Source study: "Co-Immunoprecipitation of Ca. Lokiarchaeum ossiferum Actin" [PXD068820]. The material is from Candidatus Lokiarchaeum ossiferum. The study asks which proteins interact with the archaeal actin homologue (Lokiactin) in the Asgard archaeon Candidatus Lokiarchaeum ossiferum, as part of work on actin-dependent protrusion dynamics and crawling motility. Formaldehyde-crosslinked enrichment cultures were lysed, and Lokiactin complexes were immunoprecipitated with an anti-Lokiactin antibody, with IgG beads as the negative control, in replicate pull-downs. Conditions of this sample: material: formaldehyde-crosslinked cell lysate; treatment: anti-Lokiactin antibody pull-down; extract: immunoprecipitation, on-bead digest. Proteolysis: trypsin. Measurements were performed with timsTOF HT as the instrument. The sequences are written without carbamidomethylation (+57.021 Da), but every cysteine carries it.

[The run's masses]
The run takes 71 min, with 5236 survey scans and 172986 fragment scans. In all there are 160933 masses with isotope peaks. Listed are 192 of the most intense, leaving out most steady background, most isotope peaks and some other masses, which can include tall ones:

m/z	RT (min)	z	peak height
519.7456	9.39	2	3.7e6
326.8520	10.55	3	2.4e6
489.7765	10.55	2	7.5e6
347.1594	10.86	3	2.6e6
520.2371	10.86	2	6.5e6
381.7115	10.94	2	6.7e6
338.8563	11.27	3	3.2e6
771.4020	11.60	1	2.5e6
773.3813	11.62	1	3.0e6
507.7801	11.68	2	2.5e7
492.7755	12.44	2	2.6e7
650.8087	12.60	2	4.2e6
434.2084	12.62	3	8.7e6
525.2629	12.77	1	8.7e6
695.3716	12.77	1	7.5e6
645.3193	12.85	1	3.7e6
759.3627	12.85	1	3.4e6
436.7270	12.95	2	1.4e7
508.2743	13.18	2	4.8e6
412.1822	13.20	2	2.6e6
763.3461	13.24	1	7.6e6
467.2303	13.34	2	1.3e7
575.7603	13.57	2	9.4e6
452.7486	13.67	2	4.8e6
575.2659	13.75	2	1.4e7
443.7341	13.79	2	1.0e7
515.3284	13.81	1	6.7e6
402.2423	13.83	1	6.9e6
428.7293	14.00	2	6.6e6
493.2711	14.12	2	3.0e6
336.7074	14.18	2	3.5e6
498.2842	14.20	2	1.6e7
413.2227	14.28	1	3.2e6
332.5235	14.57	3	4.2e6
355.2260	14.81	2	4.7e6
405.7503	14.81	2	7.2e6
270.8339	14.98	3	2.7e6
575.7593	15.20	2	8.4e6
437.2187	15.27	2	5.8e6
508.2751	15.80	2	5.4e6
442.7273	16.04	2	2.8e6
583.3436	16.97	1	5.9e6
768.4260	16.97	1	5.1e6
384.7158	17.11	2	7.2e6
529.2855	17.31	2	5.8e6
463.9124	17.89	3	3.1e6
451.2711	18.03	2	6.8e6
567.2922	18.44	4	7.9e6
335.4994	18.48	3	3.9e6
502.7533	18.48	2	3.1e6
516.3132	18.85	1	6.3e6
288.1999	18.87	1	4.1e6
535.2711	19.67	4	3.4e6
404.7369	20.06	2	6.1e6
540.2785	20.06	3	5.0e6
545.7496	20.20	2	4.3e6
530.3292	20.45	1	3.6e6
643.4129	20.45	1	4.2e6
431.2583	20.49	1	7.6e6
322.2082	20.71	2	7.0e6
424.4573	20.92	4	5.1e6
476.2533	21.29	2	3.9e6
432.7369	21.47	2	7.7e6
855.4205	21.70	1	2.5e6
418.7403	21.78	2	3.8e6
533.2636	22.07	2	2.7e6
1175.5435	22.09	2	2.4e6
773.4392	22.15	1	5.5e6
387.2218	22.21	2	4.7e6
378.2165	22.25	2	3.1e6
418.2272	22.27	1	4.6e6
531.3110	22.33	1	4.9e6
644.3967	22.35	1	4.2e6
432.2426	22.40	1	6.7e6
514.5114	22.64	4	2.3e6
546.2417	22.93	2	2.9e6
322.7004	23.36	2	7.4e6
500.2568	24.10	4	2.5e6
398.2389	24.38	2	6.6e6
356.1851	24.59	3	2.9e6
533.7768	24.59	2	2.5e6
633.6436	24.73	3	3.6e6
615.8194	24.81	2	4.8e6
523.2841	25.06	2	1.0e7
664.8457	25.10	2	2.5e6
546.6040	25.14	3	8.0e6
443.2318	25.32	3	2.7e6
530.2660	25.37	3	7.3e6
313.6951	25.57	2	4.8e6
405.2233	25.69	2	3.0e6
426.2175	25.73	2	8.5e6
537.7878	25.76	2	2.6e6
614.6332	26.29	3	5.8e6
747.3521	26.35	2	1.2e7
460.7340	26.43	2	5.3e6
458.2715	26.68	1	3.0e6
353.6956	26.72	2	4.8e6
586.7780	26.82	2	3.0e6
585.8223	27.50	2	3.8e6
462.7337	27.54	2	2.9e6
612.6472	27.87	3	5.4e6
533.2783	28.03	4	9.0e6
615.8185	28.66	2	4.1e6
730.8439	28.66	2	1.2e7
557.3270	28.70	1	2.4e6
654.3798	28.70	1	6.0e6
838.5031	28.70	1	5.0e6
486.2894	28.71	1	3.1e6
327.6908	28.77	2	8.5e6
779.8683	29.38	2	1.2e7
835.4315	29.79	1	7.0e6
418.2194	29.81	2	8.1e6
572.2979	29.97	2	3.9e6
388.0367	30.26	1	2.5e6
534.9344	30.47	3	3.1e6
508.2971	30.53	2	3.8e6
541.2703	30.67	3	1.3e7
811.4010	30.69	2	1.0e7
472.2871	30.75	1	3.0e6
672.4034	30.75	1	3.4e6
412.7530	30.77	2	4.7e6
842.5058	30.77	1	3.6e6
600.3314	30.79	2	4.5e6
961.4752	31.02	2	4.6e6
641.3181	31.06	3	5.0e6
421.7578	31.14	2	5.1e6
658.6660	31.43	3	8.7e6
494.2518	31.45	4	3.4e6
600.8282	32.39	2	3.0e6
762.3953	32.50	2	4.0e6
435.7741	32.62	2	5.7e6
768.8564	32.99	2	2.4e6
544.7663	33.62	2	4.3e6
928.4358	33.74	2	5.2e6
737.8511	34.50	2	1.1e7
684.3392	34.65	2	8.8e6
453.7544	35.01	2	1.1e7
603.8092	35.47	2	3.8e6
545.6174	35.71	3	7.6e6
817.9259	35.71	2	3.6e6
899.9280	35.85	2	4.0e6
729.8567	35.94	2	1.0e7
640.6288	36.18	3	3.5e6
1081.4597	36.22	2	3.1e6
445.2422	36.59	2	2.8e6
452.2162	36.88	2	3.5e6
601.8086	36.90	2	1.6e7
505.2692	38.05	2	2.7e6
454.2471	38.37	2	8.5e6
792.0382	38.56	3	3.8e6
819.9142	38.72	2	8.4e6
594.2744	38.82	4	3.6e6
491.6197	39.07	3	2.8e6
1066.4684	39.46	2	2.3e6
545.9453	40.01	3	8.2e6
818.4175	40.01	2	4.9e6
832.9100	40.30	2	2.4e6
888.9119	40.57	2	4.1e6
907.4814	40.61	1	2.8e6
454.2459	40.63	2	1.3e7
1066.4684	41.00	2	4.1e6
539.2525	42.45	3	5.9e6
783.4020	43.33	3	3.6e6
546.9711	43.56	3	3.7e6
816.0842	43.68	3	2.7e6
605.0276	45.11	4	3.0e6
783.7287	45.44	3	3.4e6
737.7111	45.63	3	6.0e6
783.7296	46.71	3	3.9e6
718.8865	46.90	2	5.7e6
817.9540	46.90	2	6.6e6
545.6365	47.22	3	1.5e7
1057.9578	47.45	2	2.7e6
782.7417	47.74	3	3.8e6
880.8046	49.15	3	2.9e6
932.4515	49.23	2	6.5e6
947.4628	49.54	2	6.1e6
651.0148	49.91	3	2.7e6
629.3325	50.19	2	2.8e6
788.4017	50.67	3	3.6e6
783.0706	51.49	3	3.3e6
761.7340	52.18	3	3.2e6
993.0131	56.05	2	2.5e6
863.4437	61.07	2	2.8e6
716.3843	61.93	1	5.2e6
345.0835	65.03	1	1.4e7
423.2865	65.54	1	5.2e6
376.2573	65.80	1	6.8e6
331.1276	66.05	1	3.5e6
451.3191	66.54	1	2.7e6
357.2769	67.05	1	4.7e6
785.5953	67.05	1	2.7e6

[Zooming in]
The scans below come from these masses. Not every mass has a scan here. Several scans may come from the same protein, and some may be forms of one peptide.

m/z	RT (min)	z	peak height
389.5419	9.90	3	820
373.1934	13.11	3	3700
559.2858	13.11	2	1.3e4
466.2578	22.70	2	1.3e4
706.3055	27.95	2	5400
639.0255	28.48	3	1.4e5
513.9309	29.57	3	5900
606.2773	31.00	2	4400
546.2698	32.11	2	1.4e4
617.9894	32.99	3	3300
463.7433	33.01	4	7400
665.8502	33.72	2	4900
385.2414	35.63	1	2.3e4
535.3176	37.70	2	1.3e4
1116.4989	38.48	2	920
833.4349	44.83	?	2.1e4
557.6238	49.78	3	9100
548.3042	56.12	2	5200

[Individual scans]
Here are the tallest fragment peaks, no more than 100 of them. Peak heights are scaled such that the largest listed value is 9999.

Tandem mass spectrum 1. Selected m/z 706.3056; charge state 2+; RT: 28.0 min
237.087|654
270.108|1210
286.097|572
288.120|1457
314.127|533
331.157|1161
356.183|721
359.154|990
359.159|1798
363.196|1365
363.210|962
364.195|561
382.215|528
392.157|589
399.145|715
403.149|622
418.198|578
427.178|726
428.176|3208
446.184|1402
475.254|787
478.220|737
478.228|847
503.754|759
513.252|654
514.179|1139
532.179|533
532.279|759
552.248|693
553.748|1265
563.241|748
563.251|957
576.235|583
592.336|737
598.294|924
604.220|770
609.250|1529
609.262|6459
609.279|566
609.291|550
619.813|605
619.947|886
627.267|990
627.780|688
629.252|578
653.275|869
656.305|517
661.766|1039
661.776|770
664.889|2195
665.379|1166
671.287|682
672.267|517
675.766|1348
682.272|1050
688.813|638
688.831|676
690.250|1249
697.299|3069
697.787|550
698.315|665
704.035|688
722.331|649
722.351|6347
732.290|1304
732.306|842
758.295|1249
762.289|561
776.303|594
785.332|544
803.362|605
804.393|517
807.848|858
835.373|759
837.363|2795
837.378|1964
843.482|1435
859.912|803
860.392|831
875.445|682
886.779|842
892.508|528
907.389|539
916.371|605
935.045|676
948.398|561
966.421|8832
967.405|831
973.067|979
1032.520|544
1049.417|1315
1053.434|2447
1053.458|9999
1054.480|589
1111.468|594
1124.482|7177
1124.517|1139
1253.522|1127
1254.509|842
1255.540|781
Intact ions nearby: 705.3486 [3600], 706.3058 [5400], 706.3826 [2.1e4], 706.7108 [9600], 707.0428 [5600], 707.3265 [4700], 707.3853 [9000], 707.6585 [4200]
Proposed peptide: ASEASEDLMDSTR
Assignment confidence: 99%
Fragment annotation:
270.108	b3-H2O
288.120	b3
359.154	b4
363.196	y3
428.176	b5-H2O
446.184	b5
478.228	y4
553.748	y10-H2O²⁺
609.262	y5
627.267	y11²⁺
661.776	y12-H2O²⁺
690.250	b7
697.299	parent-H2O²⁺
697.787	parent-NH3²⁺
722.351	y6
785.332	b8-H2O
837.378	y7
916.371	b9-H2O
948.398	y8-H2O
966.421	y8
1049.417	b10
1053.458	y9
1124.482	y10
1253.522	y11

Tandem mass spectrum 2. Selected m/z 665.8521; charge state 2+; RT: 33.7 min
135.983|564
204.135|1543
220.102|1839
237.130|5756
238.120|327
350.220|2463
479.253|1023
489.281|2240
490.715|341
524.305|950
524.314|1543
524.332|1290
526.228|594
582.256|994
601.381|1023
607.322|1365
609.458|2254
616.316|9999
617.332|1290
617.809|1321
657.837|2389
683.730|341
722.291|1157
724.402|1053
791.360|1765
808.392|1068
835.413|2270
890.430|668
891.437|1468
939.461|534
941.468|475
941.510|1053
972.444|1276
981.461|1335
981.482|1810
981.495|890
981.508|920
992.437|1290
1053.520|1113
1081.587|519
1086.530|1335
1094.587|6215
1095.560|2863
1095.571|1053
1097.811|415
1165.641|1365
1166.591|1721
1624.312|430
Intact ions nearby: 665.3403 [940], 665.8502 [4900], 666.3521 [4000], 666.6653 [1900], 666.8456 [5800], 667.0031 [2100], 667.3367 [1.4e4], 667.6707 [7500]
Proposed peptide: VHLEQAETYLK
Assignment confidence: 99%
Fragment annotation:
237.130	b2
350.220	b3
479.253	b4
524.305	y4
607.322	b5
616.316	y10²⁺
835.413	y7-NH3
890.430	b8-H2O
891.437	b8-NH3
981.495	y8
1053.520	b9-H2O
1094.587	y9
1166.591	b10-H2O

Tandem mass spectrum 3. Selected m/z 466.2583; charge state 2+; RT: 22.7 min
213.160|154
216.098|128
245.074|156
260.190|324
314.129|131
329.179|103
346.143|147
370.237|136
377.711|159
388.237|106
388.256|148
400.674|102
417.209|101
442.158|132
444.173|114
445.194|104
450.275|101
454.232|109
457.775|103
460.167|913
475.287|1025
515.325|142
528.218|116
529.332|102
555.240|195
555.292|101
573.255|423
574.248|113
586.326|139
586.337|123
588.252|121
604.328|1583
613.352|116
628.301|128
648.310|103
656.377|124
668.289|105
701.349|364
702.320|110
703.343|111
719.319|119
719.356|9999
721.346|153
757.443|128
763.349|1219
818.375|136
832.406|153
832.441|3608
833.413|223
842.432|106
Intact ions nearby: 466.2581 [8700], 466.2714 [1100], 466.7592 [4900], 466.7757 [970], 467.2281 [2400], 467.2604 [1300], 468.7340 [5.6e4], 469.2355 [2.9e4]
Proposed peptide: VIDESQIK
Assignment confidence: 99%
Fragment annotation:
213.160	b2
216.098	SQ internal
245.074	DE internal
329.179	SQI internal
388.256	y3
445.194	IDES internal
460.167	DESQ internal
475.287	y4
604.328	y5
701.349	y6-H2O
719.356	y6
832.441	y7

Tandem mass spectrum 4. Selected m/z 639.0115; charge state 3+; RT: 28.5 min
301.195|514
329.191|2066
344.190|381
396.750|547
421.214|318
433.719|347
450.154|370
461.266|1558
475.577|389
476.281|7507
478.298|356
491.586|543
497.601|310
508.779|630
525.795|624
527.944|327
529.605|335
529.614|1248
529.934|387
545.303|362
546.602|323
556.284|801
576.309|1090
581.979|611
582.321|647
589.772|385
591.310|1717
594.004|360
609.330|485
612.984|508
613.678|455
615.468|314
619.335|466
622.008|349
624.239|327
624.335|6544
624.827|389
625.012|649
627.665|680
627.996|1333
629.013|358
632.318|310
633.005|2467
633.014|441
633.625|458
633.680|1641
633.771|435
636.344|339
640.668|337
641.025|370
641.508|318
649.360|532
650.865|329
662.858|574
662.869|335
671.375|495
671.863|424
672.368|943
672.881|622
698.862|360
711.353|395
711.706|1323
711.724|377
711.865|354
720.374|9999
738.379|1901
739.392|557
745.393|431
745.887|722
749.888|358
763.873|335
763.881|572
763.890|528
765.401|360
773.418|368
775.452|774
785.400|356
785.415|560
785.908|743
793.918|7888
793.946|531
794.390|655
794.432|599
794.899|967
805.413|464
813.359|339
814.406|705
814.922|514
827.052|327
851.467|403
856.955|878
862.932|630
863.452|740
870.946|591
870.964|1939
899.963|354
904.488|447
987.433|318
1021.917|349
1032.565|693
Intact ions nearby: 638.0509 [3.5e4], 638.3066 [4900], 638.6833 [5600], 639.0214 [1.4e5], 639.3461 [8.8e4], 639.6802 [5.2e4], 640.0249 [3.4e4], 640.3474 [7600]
Proposed peptide: TARPPLREQQFN(+0.98)STIR
Assignment confidence: 99%
Fragment annotation:
301.195	a3
329.191	b3
396.750	b7²⁺
433.719	y7²⁺
461.266	b8²⁺
476.281	y4
529.614	y13³⁺
591.310	y5
633.005	parent-H2O³⁺
662.858	b11²⁺
711.865	b12-NH3²⁺
720.374	b12²⁺
738.379	y6
745.393	y12²⁺
763.890	b13²⁺
775.452	b7-NH3
785.400	y13-NH3²⁺
793.918	y13²⁺
805.413	b14-H2O²⁺
814.406	b14²⁺
863.452	y14-NH3²⁺
870.964	b15²⁺
1032.565	b9-NH3

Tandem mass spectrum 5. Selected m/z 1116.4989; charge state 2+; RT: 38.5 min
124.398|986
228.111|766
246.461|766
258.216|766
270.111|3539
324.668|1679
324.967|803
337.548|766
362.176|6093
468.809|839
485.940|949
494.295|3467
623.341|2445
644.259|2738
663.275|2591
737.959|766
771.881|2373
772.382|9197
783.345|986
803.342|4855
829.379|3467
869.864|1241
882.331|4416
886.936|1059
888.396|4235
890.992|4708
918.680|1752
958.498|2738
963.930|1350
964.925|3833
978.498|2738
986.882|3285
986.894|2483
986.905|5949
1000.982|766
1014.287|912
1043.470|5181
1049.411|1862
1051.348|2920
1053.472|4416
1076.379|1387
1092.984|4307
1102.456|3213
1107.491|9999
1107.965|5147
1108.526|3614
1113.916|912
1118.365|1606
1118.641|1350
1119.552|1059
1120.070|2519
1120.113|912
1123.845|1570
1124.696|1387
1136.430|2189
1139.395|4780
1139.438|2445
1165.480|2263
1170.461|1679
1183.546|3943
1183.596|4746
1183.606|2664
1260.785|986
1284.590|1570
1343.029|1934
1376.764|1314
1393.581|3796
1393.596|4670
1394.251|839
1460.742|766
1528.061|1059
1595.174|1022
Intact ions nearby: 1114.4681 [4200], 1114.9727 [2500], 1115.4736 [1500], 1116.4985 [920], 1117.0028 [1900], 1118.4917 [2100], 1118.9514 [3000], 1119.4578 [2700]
Proposed peptide: ASEASEDLMDSTRSEEYALK
Assignment confidence: 99%
Fragment annotation:
270.111	b3-H2O
494.295	y4
623.341	y5
771.881	y13²⁺
803.342	b8
829.379	y14²⁺
869.864	b16²⁺
963.930	y17-H2O²⁺
978.498	y8-NH3
986.905	b18²⁺
1043.470	b19²⁺
1049.411	b10
1107.491	parent-H2O²⁺
1136.430	b11
1183.596	y10
1393.596	b13

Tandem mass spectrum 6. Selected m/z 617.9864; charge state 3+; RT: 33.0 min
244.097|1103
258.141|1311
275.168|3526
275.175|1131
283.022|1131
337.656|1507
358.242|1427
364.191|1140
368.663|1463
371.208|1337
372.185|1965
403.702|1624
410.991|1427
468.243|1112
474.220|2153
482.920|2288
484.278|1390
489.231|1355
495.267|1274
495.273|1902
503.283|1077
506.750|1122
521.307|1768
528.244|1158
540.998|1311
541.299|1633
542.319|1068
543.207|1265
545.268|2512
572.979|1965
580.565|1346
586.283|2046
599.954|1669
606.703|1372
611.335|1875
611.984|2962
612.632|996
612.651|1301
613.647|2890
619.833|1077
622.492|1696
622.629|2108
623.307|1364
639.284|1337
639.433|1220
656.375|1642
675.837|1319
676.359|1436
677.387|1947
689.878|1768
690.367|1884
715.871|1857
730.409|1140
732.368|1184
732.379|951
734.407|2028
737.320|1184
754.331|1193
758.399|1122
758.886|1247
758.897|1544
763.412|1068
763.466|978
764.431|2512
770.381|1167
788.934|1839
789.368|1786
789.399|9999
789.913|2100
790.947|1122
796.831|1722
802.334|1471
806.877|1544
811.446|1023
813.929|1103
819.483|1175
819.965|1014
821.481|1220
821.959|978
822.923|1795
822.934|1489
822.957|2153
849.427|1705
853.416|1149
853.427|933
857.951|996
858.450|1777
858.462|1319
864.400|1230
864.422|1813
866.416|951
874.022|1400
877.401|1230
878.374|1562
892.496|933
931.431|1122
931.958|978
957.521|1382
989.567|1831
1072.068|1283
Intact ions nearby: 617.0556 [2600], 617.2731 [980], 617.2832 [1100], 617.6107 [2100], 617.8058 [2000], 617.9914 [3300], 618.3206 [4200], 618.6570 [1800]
Proposed peptide: HAQHFDKPQFILDQK
Assignment confidence: 99%
Fragment annotation:
258.141	y2-NH3
275.168	y2
368.663	b6²⁺
372.185	y3-H2O
474.220	b4
503.283	y4
545.268	b9²⁺
611.984	parent-H2O³⁺
689.878	y11²⁺
758.399	y12²⁺
758.897	y12²⁺ M+1
789.399	b13²⁺
813.929	y13-NH3²⁺
849.427	y14-NH3²⁺
853.427	b14²⁺
857.951	y14²⁺
858.450	y14²⁺ M+1
864.422	b7

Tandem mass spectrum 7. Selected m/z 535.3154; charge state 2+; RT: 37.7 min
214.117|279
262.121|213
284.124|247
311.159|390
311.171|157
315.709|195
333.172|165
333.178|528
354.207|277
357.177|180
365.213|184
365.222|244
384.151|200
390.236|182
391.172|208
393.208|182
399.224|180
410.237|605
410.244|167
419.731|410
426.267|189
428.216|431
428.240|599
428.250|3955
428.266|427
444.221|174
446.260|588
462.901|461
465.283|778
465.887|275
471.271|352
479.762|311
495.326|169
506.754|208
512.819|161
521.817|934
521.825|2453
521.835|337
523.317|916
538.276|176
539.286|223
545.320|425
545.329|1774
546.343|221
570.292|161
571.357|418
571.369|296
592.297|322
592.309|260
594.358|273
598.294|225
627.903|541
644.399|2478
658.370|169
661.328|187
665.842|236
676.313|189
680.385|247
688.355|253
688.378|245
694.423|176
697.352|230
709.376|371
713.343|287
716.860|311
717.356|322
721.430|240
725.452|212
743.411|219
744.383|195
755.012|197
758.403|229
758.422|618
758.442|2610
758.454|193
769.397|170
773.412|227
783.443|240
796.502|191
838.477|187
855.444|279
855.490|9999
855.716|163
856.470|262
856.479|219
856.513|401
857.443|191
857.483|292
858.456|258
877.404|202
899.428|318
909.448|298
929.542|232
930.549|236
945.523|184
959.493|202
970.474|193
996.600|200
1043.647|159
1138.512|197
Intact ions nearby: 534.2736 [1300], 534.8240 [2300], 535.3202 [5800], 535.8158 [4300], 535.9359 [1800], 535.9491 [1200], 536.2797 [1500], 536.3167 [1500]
Proposed peptide: TLPNVVIADK
Assignment confidence: 99%
Fragment annotation:
214.117	NV internal
311.171	PNV internal
333.178	y3
399.224	VIAD internal
410.237	PNVV internal
419.731	y8-NH3²⁺
428.250	y8²⁺
446.260	y4
545.329	y5
594.358	PNVVIA internal
644.399	y6
758.442	y7
855.490	y8

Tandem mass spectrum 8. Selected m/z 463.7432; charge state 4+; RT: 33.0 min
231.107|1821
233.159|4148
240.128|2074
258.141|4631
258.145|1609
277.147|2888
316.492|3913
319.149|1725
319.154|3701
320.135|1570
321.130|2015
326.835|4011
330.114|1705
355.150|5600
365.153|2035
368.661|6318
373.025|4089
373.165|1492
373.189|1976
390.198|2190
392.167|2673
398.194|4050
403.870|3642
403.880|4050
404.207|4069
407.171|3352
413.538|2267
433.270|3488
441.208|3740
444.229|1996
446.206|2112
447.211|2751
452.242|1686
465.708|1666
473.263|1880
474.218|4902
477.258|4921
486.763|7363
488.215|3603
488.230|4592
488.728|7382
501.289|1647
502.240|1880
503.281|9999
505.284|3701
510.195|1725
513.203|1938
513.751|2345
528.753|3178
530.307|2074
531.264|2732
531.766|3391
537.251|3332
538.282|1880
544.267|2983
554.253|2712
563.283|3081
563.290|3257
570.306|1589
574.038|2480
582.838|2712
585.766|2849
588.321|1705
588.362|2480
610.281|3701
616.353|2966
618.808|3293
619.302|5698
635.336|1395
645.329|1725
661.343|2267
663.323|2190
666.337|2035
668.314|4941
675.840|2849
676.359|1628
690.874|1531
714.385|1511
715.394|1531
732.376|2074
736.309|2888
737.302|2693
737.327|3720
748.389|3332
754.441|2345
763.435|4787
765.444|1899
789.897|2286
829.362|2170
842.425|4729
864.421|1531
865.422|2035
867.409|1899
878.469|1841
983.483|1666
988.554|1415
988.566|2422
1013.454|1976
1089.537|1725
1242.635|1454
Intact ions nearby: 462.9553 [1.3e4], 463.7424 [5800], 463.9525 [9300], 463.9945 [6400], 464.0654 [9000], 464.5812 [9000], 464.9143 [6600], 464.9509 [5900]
The same neutral mass as scan 6, at another charge and at about the same time. Recurring here: that scan's b4, b6²⁺, b7 and y4.
Proposed peptide: HAQHFDKPQFILDQK
Assignment confidence: 98%
Fragment annotation:
258.145	y2-NH3
319.149	b3-H2O
320.135	b3-NH3
368.661	b6²⁺
373.165	y3-NH3
390.198	y3
474.218	b4
503.281	y4
610.281	b10-NH3²⁺
618.808	b10²⁺
666.337	b11-H2O²⁺
736.309	b6
763.435	y6
864.421	b7
988.554	y8
1089.537	b9

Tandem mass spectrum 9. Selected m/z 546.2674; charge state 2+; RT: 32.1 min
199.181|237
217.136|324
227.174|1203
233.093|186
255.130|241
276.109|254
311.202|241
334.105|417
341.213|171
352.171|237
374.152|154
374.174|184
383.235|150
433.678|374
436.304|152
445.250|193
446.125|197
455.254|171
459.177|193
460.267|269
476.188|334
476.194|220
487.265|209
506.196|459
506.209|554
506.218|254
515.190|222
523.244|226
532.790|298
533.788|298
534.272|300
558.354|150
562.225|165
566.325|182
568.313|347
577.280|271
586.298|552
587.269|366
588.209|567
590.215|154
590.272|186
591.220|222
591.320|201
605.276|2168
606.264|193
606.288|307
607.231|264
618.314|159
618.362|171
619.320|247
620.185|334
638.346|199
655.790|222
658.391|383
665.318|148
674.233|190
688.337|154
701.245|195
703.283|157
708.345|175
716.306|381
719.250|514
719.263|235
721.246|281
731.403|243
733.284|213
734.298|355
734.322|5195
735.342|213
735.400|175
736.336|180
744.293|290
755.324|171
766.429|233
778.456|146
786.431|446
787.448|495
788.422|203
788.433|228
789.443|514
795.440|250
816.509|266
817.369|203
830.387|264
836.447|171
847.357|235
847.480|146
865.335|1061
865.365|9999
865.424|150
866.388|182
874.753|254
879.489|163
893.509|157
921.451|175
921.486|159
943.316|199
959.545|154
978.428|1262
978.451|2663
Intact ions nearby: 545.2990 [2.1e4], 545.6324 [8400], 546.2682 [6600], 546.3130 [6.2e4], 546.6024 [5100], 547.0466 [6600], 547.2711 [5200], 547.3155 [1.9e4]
Proposed peptide: ILMEVDDEK
Assignment confidence: 99%
Fragment annotation:
199.181	a2
227.174	b2
374.152	y3-NH3
374.174	LME internal
459.177	EVDD internal
487.265	b4
506.209	y4
568.313	b5-H2O
587.269	y5-H2O
605.276	y5
716.306	y6-H2O
734.322	y6
847.357	y7-H2O
865.365	y7
978.451	y8

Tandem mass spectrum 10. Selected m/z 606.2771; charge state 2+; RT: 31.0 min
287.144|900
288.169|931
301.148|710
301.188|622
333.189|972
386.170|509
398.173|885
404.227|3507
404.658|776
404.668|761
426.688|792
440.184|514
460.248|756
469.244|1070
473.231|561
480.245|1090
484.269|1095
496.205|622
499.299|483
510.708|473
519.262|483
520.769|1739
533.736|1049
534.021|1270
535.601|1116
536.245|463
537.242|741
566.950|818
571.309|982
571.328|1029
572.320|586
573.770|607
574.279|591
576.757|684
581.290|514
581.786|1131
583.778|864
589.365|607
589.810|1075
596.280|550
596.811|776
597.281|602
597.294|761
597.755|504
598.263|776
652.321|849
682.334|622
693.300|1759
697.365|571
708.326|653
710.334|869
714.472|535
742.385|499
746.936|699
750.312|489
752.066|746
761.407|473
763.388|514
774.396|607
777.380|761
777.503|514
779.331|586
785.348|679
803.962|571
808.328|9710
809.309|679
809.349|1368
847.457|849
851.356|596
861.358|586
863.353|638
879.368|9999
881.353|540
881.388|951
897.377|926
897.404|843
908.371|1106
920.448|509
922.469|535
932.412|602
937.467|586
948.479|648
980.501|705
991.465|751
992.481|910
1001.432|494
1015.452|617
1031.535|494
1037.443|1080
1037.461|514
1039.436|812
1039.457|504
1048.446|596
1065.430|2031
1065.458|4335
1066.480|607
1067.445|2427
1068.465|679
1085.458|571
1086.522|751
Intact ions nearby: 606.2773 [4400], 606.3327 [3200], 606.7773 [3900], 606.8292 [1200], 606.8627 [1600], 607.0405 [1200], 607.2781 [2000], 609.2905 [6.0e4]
Proposed peptide: FREMEDAWK
Assignment confidence: 99%
Fragment annotation:
333.189	y2
404.227	y3
404.668	b6²⁺
440.184	b7²⁺
519.262	y4
597.281	parent-H2O²⁺
597.755	parent-NH3²⁺
693.300	b5
779.331	y6
808.328	b6
861.358	b7-H2O
879.368	b7
908.371	y7
1037.443	a8
1065.458	b8

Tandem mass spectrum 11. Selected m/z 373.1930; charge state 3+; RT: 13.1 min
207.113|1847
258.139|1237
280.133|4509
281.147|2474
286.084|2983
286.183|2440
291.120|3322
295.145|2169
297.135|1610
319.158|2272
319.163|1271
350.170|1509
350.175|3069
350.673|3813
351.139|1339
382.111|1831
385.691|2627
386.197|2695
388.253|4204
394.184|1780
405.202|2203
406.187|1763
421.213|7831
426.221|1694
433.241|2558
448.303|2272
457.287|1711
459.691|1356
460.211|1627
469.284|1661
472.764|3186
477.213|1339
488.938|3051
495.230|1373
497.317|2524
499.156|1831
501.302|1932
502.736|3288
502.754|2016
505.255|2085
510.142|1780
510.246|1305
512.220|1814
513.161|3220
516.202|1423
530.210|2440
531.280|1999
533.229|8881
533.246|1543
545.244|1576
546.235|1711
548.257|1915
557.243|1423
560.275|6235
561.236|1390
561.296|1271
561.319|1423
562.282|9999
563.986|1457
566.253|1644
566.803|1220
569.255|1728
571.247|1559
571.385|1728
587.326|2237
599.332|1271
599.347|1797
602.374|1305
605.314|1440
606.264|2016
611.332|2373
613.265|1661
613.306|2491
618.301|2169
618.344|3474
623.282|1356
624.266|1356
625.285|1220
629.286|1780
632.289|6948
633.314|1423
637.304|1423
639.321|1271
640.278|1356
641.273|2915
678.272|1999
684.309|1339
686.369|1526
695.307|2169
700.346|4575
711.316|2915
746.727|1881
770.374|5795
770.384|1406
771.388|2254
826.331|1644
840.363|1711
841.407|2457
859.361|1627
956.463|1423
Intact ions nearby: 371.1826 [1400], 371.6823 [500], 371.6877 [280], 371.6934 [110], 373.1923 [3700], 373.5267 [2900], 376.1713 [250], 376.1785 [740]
Proposed peptide: LYAAHNTAEK
Assignment confidence: 98%
Fragment annotation:
350.175	y6²⁺
385.691	y7²⁺
386.197	b7²⁺
421.213	y8²⁺
502.736	y9²⁺
562.282	y5
770.384	y7
771.388	b7
841.407	y8

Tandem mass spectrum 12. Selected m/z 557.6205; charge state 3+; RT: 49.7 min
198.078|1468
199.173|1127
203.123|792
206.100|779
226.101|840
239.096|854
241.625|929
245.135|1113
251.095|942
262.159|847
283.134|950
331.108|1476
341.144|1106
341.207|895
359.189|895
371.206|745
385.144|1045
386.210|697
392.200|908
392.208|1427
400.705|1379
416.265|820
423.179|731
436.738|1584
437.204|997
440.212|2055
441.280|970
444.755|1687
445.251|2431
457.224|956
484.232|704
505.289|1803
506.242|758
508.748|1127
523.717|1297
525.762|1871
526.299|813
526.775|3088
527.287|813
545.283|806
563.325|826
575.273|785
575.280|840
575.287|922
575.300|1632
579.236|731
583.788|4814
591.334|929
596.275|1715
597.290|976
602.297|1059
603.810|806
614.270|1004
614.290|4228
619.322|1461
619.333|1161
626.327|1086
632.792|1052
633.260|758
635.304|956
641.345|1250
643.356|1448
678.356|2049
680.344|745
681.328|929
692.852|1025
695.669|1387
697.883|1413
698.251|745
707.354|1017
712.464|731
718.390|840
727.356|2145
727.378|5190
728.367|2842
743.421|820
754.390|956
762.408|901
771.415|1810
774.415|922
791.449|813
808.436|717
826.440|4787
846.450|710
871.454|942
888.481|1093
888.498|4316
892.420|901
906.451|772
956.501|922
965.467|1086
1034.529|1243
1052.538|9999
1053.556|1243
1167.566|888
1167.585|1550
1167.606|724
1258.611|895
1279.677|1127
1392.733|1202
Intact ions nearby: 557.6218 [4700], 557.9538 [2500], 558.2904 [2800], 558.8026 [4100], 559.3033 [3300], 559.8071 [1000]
Proposed peptide: FMLINPEVIDQSHK
Assignment confidence: 99%
Fragment annotation:
241.625	y4-NH3²⁺
371.206	y3
392.200	b3
505.289	b4
526.775	y9²⁺
575.280	y10-NH3²⁺
583.788	y10²⁺
591.334	a5
596.275	y5-H2O
602.297	b5-NH3
614.290	y5
619.333	b5
727.378	y6
762.408	y13²⁺
808.436	y7-H2O
826.440	y7
1034.529	y9-H2O
1052.538	y9
1279.677	y11
1392.733	y12

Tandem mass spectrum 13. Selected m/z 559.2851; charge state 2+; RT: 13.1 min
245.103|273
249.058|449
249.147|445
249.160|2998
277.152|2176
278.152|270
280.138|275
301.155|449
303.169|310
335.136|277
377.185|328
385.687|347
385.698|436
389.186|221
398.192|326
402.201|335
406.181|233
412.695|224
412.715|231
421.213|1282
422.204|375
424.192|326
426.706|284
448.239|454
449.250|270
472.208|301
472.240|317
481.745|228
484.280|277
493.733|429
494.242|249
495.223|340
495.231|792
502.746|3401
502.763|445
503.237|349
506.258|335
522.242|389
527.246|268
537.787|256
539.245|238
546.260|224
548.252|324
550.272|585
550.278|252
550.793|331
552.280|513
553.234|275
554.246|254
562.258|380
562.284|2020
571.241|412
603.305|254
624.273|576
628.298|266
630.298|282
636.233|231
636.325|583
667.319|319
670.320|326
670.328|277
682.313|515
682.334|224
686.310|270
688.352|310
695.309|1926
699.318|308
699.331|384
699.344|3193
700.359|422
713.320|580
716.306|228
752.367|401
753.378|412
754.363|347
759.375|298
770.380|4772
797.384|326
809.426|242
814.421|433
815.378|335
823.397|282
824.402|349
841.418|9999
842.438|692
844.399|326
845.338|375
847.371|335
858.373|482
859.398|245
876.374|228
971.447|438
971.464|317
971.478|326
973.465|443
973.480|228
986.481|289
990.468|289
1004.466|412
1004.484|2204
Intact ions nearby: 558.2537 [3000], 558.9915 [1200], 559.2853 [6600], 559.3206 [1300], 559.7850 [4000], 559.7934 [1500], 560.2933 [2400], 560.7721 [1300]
The same neutral mass as scan 11, in a different charge state and at about the same time. Recurring here: scan 11's y5, y7, y7²⁺, y8, y8²⁺ and y9²⁺.
Proposed peptide: LYAAHNTAEK
Assignment confidence: 99%
Fragment annotation:
249.160	a2
277.152	b2
377.185	b7-H2O²⁺
385.698	y7²⁺
412.695	y8-NH3²⁺
421.213	y8²⁺
424.192	AHNT internal
448.239	y4
493.733	y9-H2O²⁺
502.746	y9²⁺
550.278	parent-H2O²⁺
562.284	y5
670.328	b6
682.313	y6-NH3
699.344	y6
752.367	y7-H2O
753.378	b7-H2O
754.363	b7-NH3
770.380	y7
823.397	y8-H2O
824.402	b8-H2O
841.418	y8
971.464	b9
986.481	y9-H2O
1004.484	y9

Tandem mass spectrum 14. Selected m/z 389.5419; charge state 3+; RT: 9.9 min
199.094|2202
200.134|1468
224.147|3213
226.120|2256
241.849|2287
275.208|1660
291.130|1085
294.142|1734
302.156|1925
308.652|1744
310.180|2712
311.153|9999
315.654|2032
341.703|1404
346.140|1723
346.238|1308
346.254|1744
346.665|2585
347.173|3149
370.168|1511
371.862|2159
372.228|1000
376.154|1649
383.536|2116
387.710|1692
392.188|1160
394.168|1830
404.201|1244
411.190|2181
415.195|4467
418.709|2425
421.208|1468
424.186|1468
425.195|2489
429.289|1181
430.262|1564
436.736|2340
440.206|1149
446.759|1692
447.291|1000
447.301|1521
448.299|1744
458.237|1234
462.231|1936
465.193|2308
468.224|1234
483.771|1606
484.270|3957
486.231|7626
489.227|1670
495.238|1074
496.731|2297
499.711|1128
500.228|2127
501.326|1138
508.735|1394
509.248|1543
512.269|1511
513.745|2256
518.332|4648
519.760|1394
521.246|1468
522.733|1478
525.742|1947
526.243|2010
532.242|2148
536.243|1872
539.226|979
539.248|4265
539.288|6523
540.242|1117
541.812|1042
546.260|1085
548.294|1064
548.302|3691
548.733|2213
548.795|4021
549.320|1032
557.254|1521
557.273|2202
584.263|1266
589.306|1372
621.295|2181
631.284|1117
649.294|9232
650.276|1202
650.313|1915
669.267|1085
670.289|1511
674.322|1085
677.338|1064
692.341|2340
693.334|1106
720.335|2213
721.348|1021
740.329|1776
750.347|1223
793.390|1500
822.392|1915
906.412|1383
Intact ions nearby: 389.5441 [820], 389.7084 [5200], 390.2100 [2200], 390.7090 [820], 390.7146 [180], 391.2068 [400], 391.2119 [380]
Proposed peptide: AEREYATAKK
Assignment confidence: 99%
Fragment annotation:
224.147	y4²⁺
275.208	y2
383.536	parent-H2O³⁺
411.190	b7²⁺
415.195	ERE internal
430.262	y4-NH3
447.291	y4
458.237	a4
468.224	b4-H2O
483.771	y8²⁺
486.231	b4
518.332	y5
539.288	y9-H2O²⁺
548.294	y9²⁺
621.295	a5
631.284	b5-H2O
649.294	b5
720.335	b6

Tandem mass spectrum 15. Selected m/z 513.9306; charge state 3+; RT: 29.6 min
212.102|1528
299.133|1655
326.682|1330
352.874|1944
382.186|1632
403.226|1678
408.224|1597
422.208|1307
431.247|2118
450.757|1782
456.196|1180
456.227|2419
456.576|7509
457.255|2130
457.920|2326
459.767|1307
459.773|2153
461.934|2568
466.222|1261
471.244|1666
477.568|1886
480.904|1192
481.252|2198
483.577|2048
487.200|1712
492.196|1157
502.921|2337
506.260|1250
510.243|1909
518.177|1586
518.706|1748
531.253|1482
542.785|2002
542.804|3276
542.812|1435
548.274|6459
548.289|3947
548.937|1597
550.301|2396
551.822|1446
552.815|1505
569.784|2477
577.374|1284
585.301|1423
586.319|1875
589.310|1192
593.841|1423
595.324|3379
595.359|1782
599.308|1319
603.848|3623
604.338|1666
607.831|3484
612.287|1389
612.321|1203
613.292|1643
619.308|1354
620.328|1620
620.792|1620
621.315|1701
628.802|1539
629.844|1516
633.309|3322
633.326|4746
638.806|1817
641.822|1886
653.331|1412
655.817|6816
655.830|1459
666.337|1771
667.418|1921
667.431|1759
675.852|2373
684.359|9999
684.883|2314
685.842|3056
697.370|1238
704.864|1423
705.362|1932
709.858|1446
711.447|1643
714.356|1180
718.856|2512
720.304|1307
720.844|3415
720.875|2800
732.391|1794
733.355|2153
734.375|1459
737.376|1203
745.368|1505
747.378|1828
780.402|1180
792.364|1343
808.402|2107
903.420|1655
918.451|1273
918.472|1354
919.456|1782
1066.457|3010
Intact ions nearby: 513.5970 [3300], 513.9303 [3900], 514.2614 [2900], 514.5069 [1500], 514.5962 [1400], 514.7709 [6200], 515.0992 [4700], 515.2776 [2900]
Proposed peptide: VASHNIGEVYWHK
Assignment confidence: 90%
Fragment annotation:
422.208	y6-H2O²⁺
480.904	y12³⁺
628.802	b11²⁺
633.309	y4
641.822	y10²⁺
720.844	y12²⁺
732.391	y5
780.402	a8
808.402	b8
918.451	y7

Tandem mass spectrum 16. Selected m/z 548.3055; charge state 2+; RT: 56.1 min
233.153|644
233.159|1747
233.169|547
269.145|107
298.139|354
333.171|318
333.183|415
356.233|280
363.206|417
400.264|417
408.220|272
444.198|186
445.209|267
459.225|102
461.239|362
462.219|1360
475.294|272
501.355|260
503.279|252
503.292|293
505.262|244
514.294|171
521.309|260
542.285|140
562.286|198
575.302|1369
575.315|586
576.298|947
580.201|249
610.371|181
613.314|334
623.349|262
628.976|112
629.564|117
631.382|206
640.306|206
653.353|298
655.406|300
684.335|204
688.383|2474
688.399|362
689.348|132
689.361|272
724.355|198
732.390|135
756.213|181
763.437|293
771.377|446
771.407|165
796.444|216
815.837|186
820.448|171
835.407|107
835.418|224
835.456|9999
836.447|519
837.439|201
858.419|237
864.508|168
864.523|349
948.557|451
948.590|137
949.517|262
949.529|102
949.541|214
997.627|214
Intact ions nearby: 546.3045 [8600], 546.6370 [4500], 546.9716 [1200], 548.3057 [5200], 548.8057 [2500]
Proposed peptide: FIFLLEADK
Assignment confidence: 99%
Fragment annotation:
233.169	a2
333.171	y3
408.220	b3
462.219	y4
503.292	b4-H2O
521.309	b4
575.302	y5
688.383	y6
763.437	b6
835.456	y7
948.557	y8
949.517	b8

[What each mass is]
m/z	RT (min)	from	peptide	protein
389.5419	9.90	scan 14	AEREYATAKK	Uncharacterized protein (A0ABY6HQE2)
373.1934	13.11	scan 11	LYAAHNTAEK	Uncharacterized protein (A0ABY6HQE2)
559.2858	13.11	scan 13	LYAAHNTAEK	Uncharacterized protein (A0ABY6HQE2)
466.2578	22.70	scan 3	VIDESQIK	NAD(P)H-quinone oxidoreductase subunit I, chloroplastic (A0ABY6HK54)
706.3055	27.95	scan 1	ASEASEDLMDSTR	Uncharacterized protein (A0ABY6HQE2)
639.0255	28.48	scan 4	TARPPLREQQFN(+0.98)STIR	-
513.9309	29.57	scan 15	VASHNIGEVYWHK	MalT-like TPR region domain-containing protein (A0ABY6HQV6)
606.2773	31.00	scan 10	FREMEDAWK	NAD(P)H-quinone oxidoreductase subunit I, chloroplastic (A0ABY6HK54)
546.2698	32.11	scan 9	ILMEVDDEK	NAD(P)H-quinone oxidoreductase subunit I, chloroplastic (A0ABY6HK54)
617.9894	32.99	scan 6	HAQHFDKPQFILDQK	Uncharacterized protein (A0ABY6HQE2)
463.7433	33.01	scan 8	HAQHFDKPQFILDQK	Uncharacterized protein (A0ABY6HQE2)
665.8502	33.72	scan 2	VHLEQAETYLK	MalT-like TPR region domain-containing protein (A0ABY6HQV6)
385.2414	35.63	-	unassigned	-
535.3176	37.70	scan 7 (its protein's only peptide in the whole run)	TLPNVVIADK	Uncharacterized protein (A0ABY6HXT8) (rests on one peptide)
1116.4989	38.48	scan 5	ASEASEDLMDSTRSEEYALK	Uncharacterized protein (A0ABY6HQE2)
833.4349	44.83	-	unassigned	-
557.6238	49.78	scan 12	FMLINPEVIDQSHK	Uncharacterized protein (A0ABY6HY84)
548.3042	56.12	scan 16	FIFLLEADK	Uncharacterized protein (A0ABY6HY84)

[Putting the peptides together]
- Scans 1, 5, 6, 8, 11, 13 and 14: 5 peptides of Uncharacterized protein (NEF87_001843, A0ABY6HQE2). These scans cover residues 119-133, 169-178, 188-197 and 254-273 of its 289 residues.
- Scans 2 and 15: 2 peptides of MalT-like TPR region domain-containing protein (NEF87_001244, A0ABY6HQV6). These scans cover residues 245-257 and 341-351 of its 640 residues.
- Scans 3, 9 and 10: 3 peptides of NAD(P)H-quinone oxidoreductase subunit I, chloroplastic (NEF87_000190, A0ABY6HK54). These scans cover residues 9-16, 180-188 and 191-199 of its 251 residues.
- Scans 12 and 16: 2 peptides of Uncharacterized protein (NEF87_004633, A0ABY6HY84). These scans cover residues 120-133 and 166-174 of its 259 residues.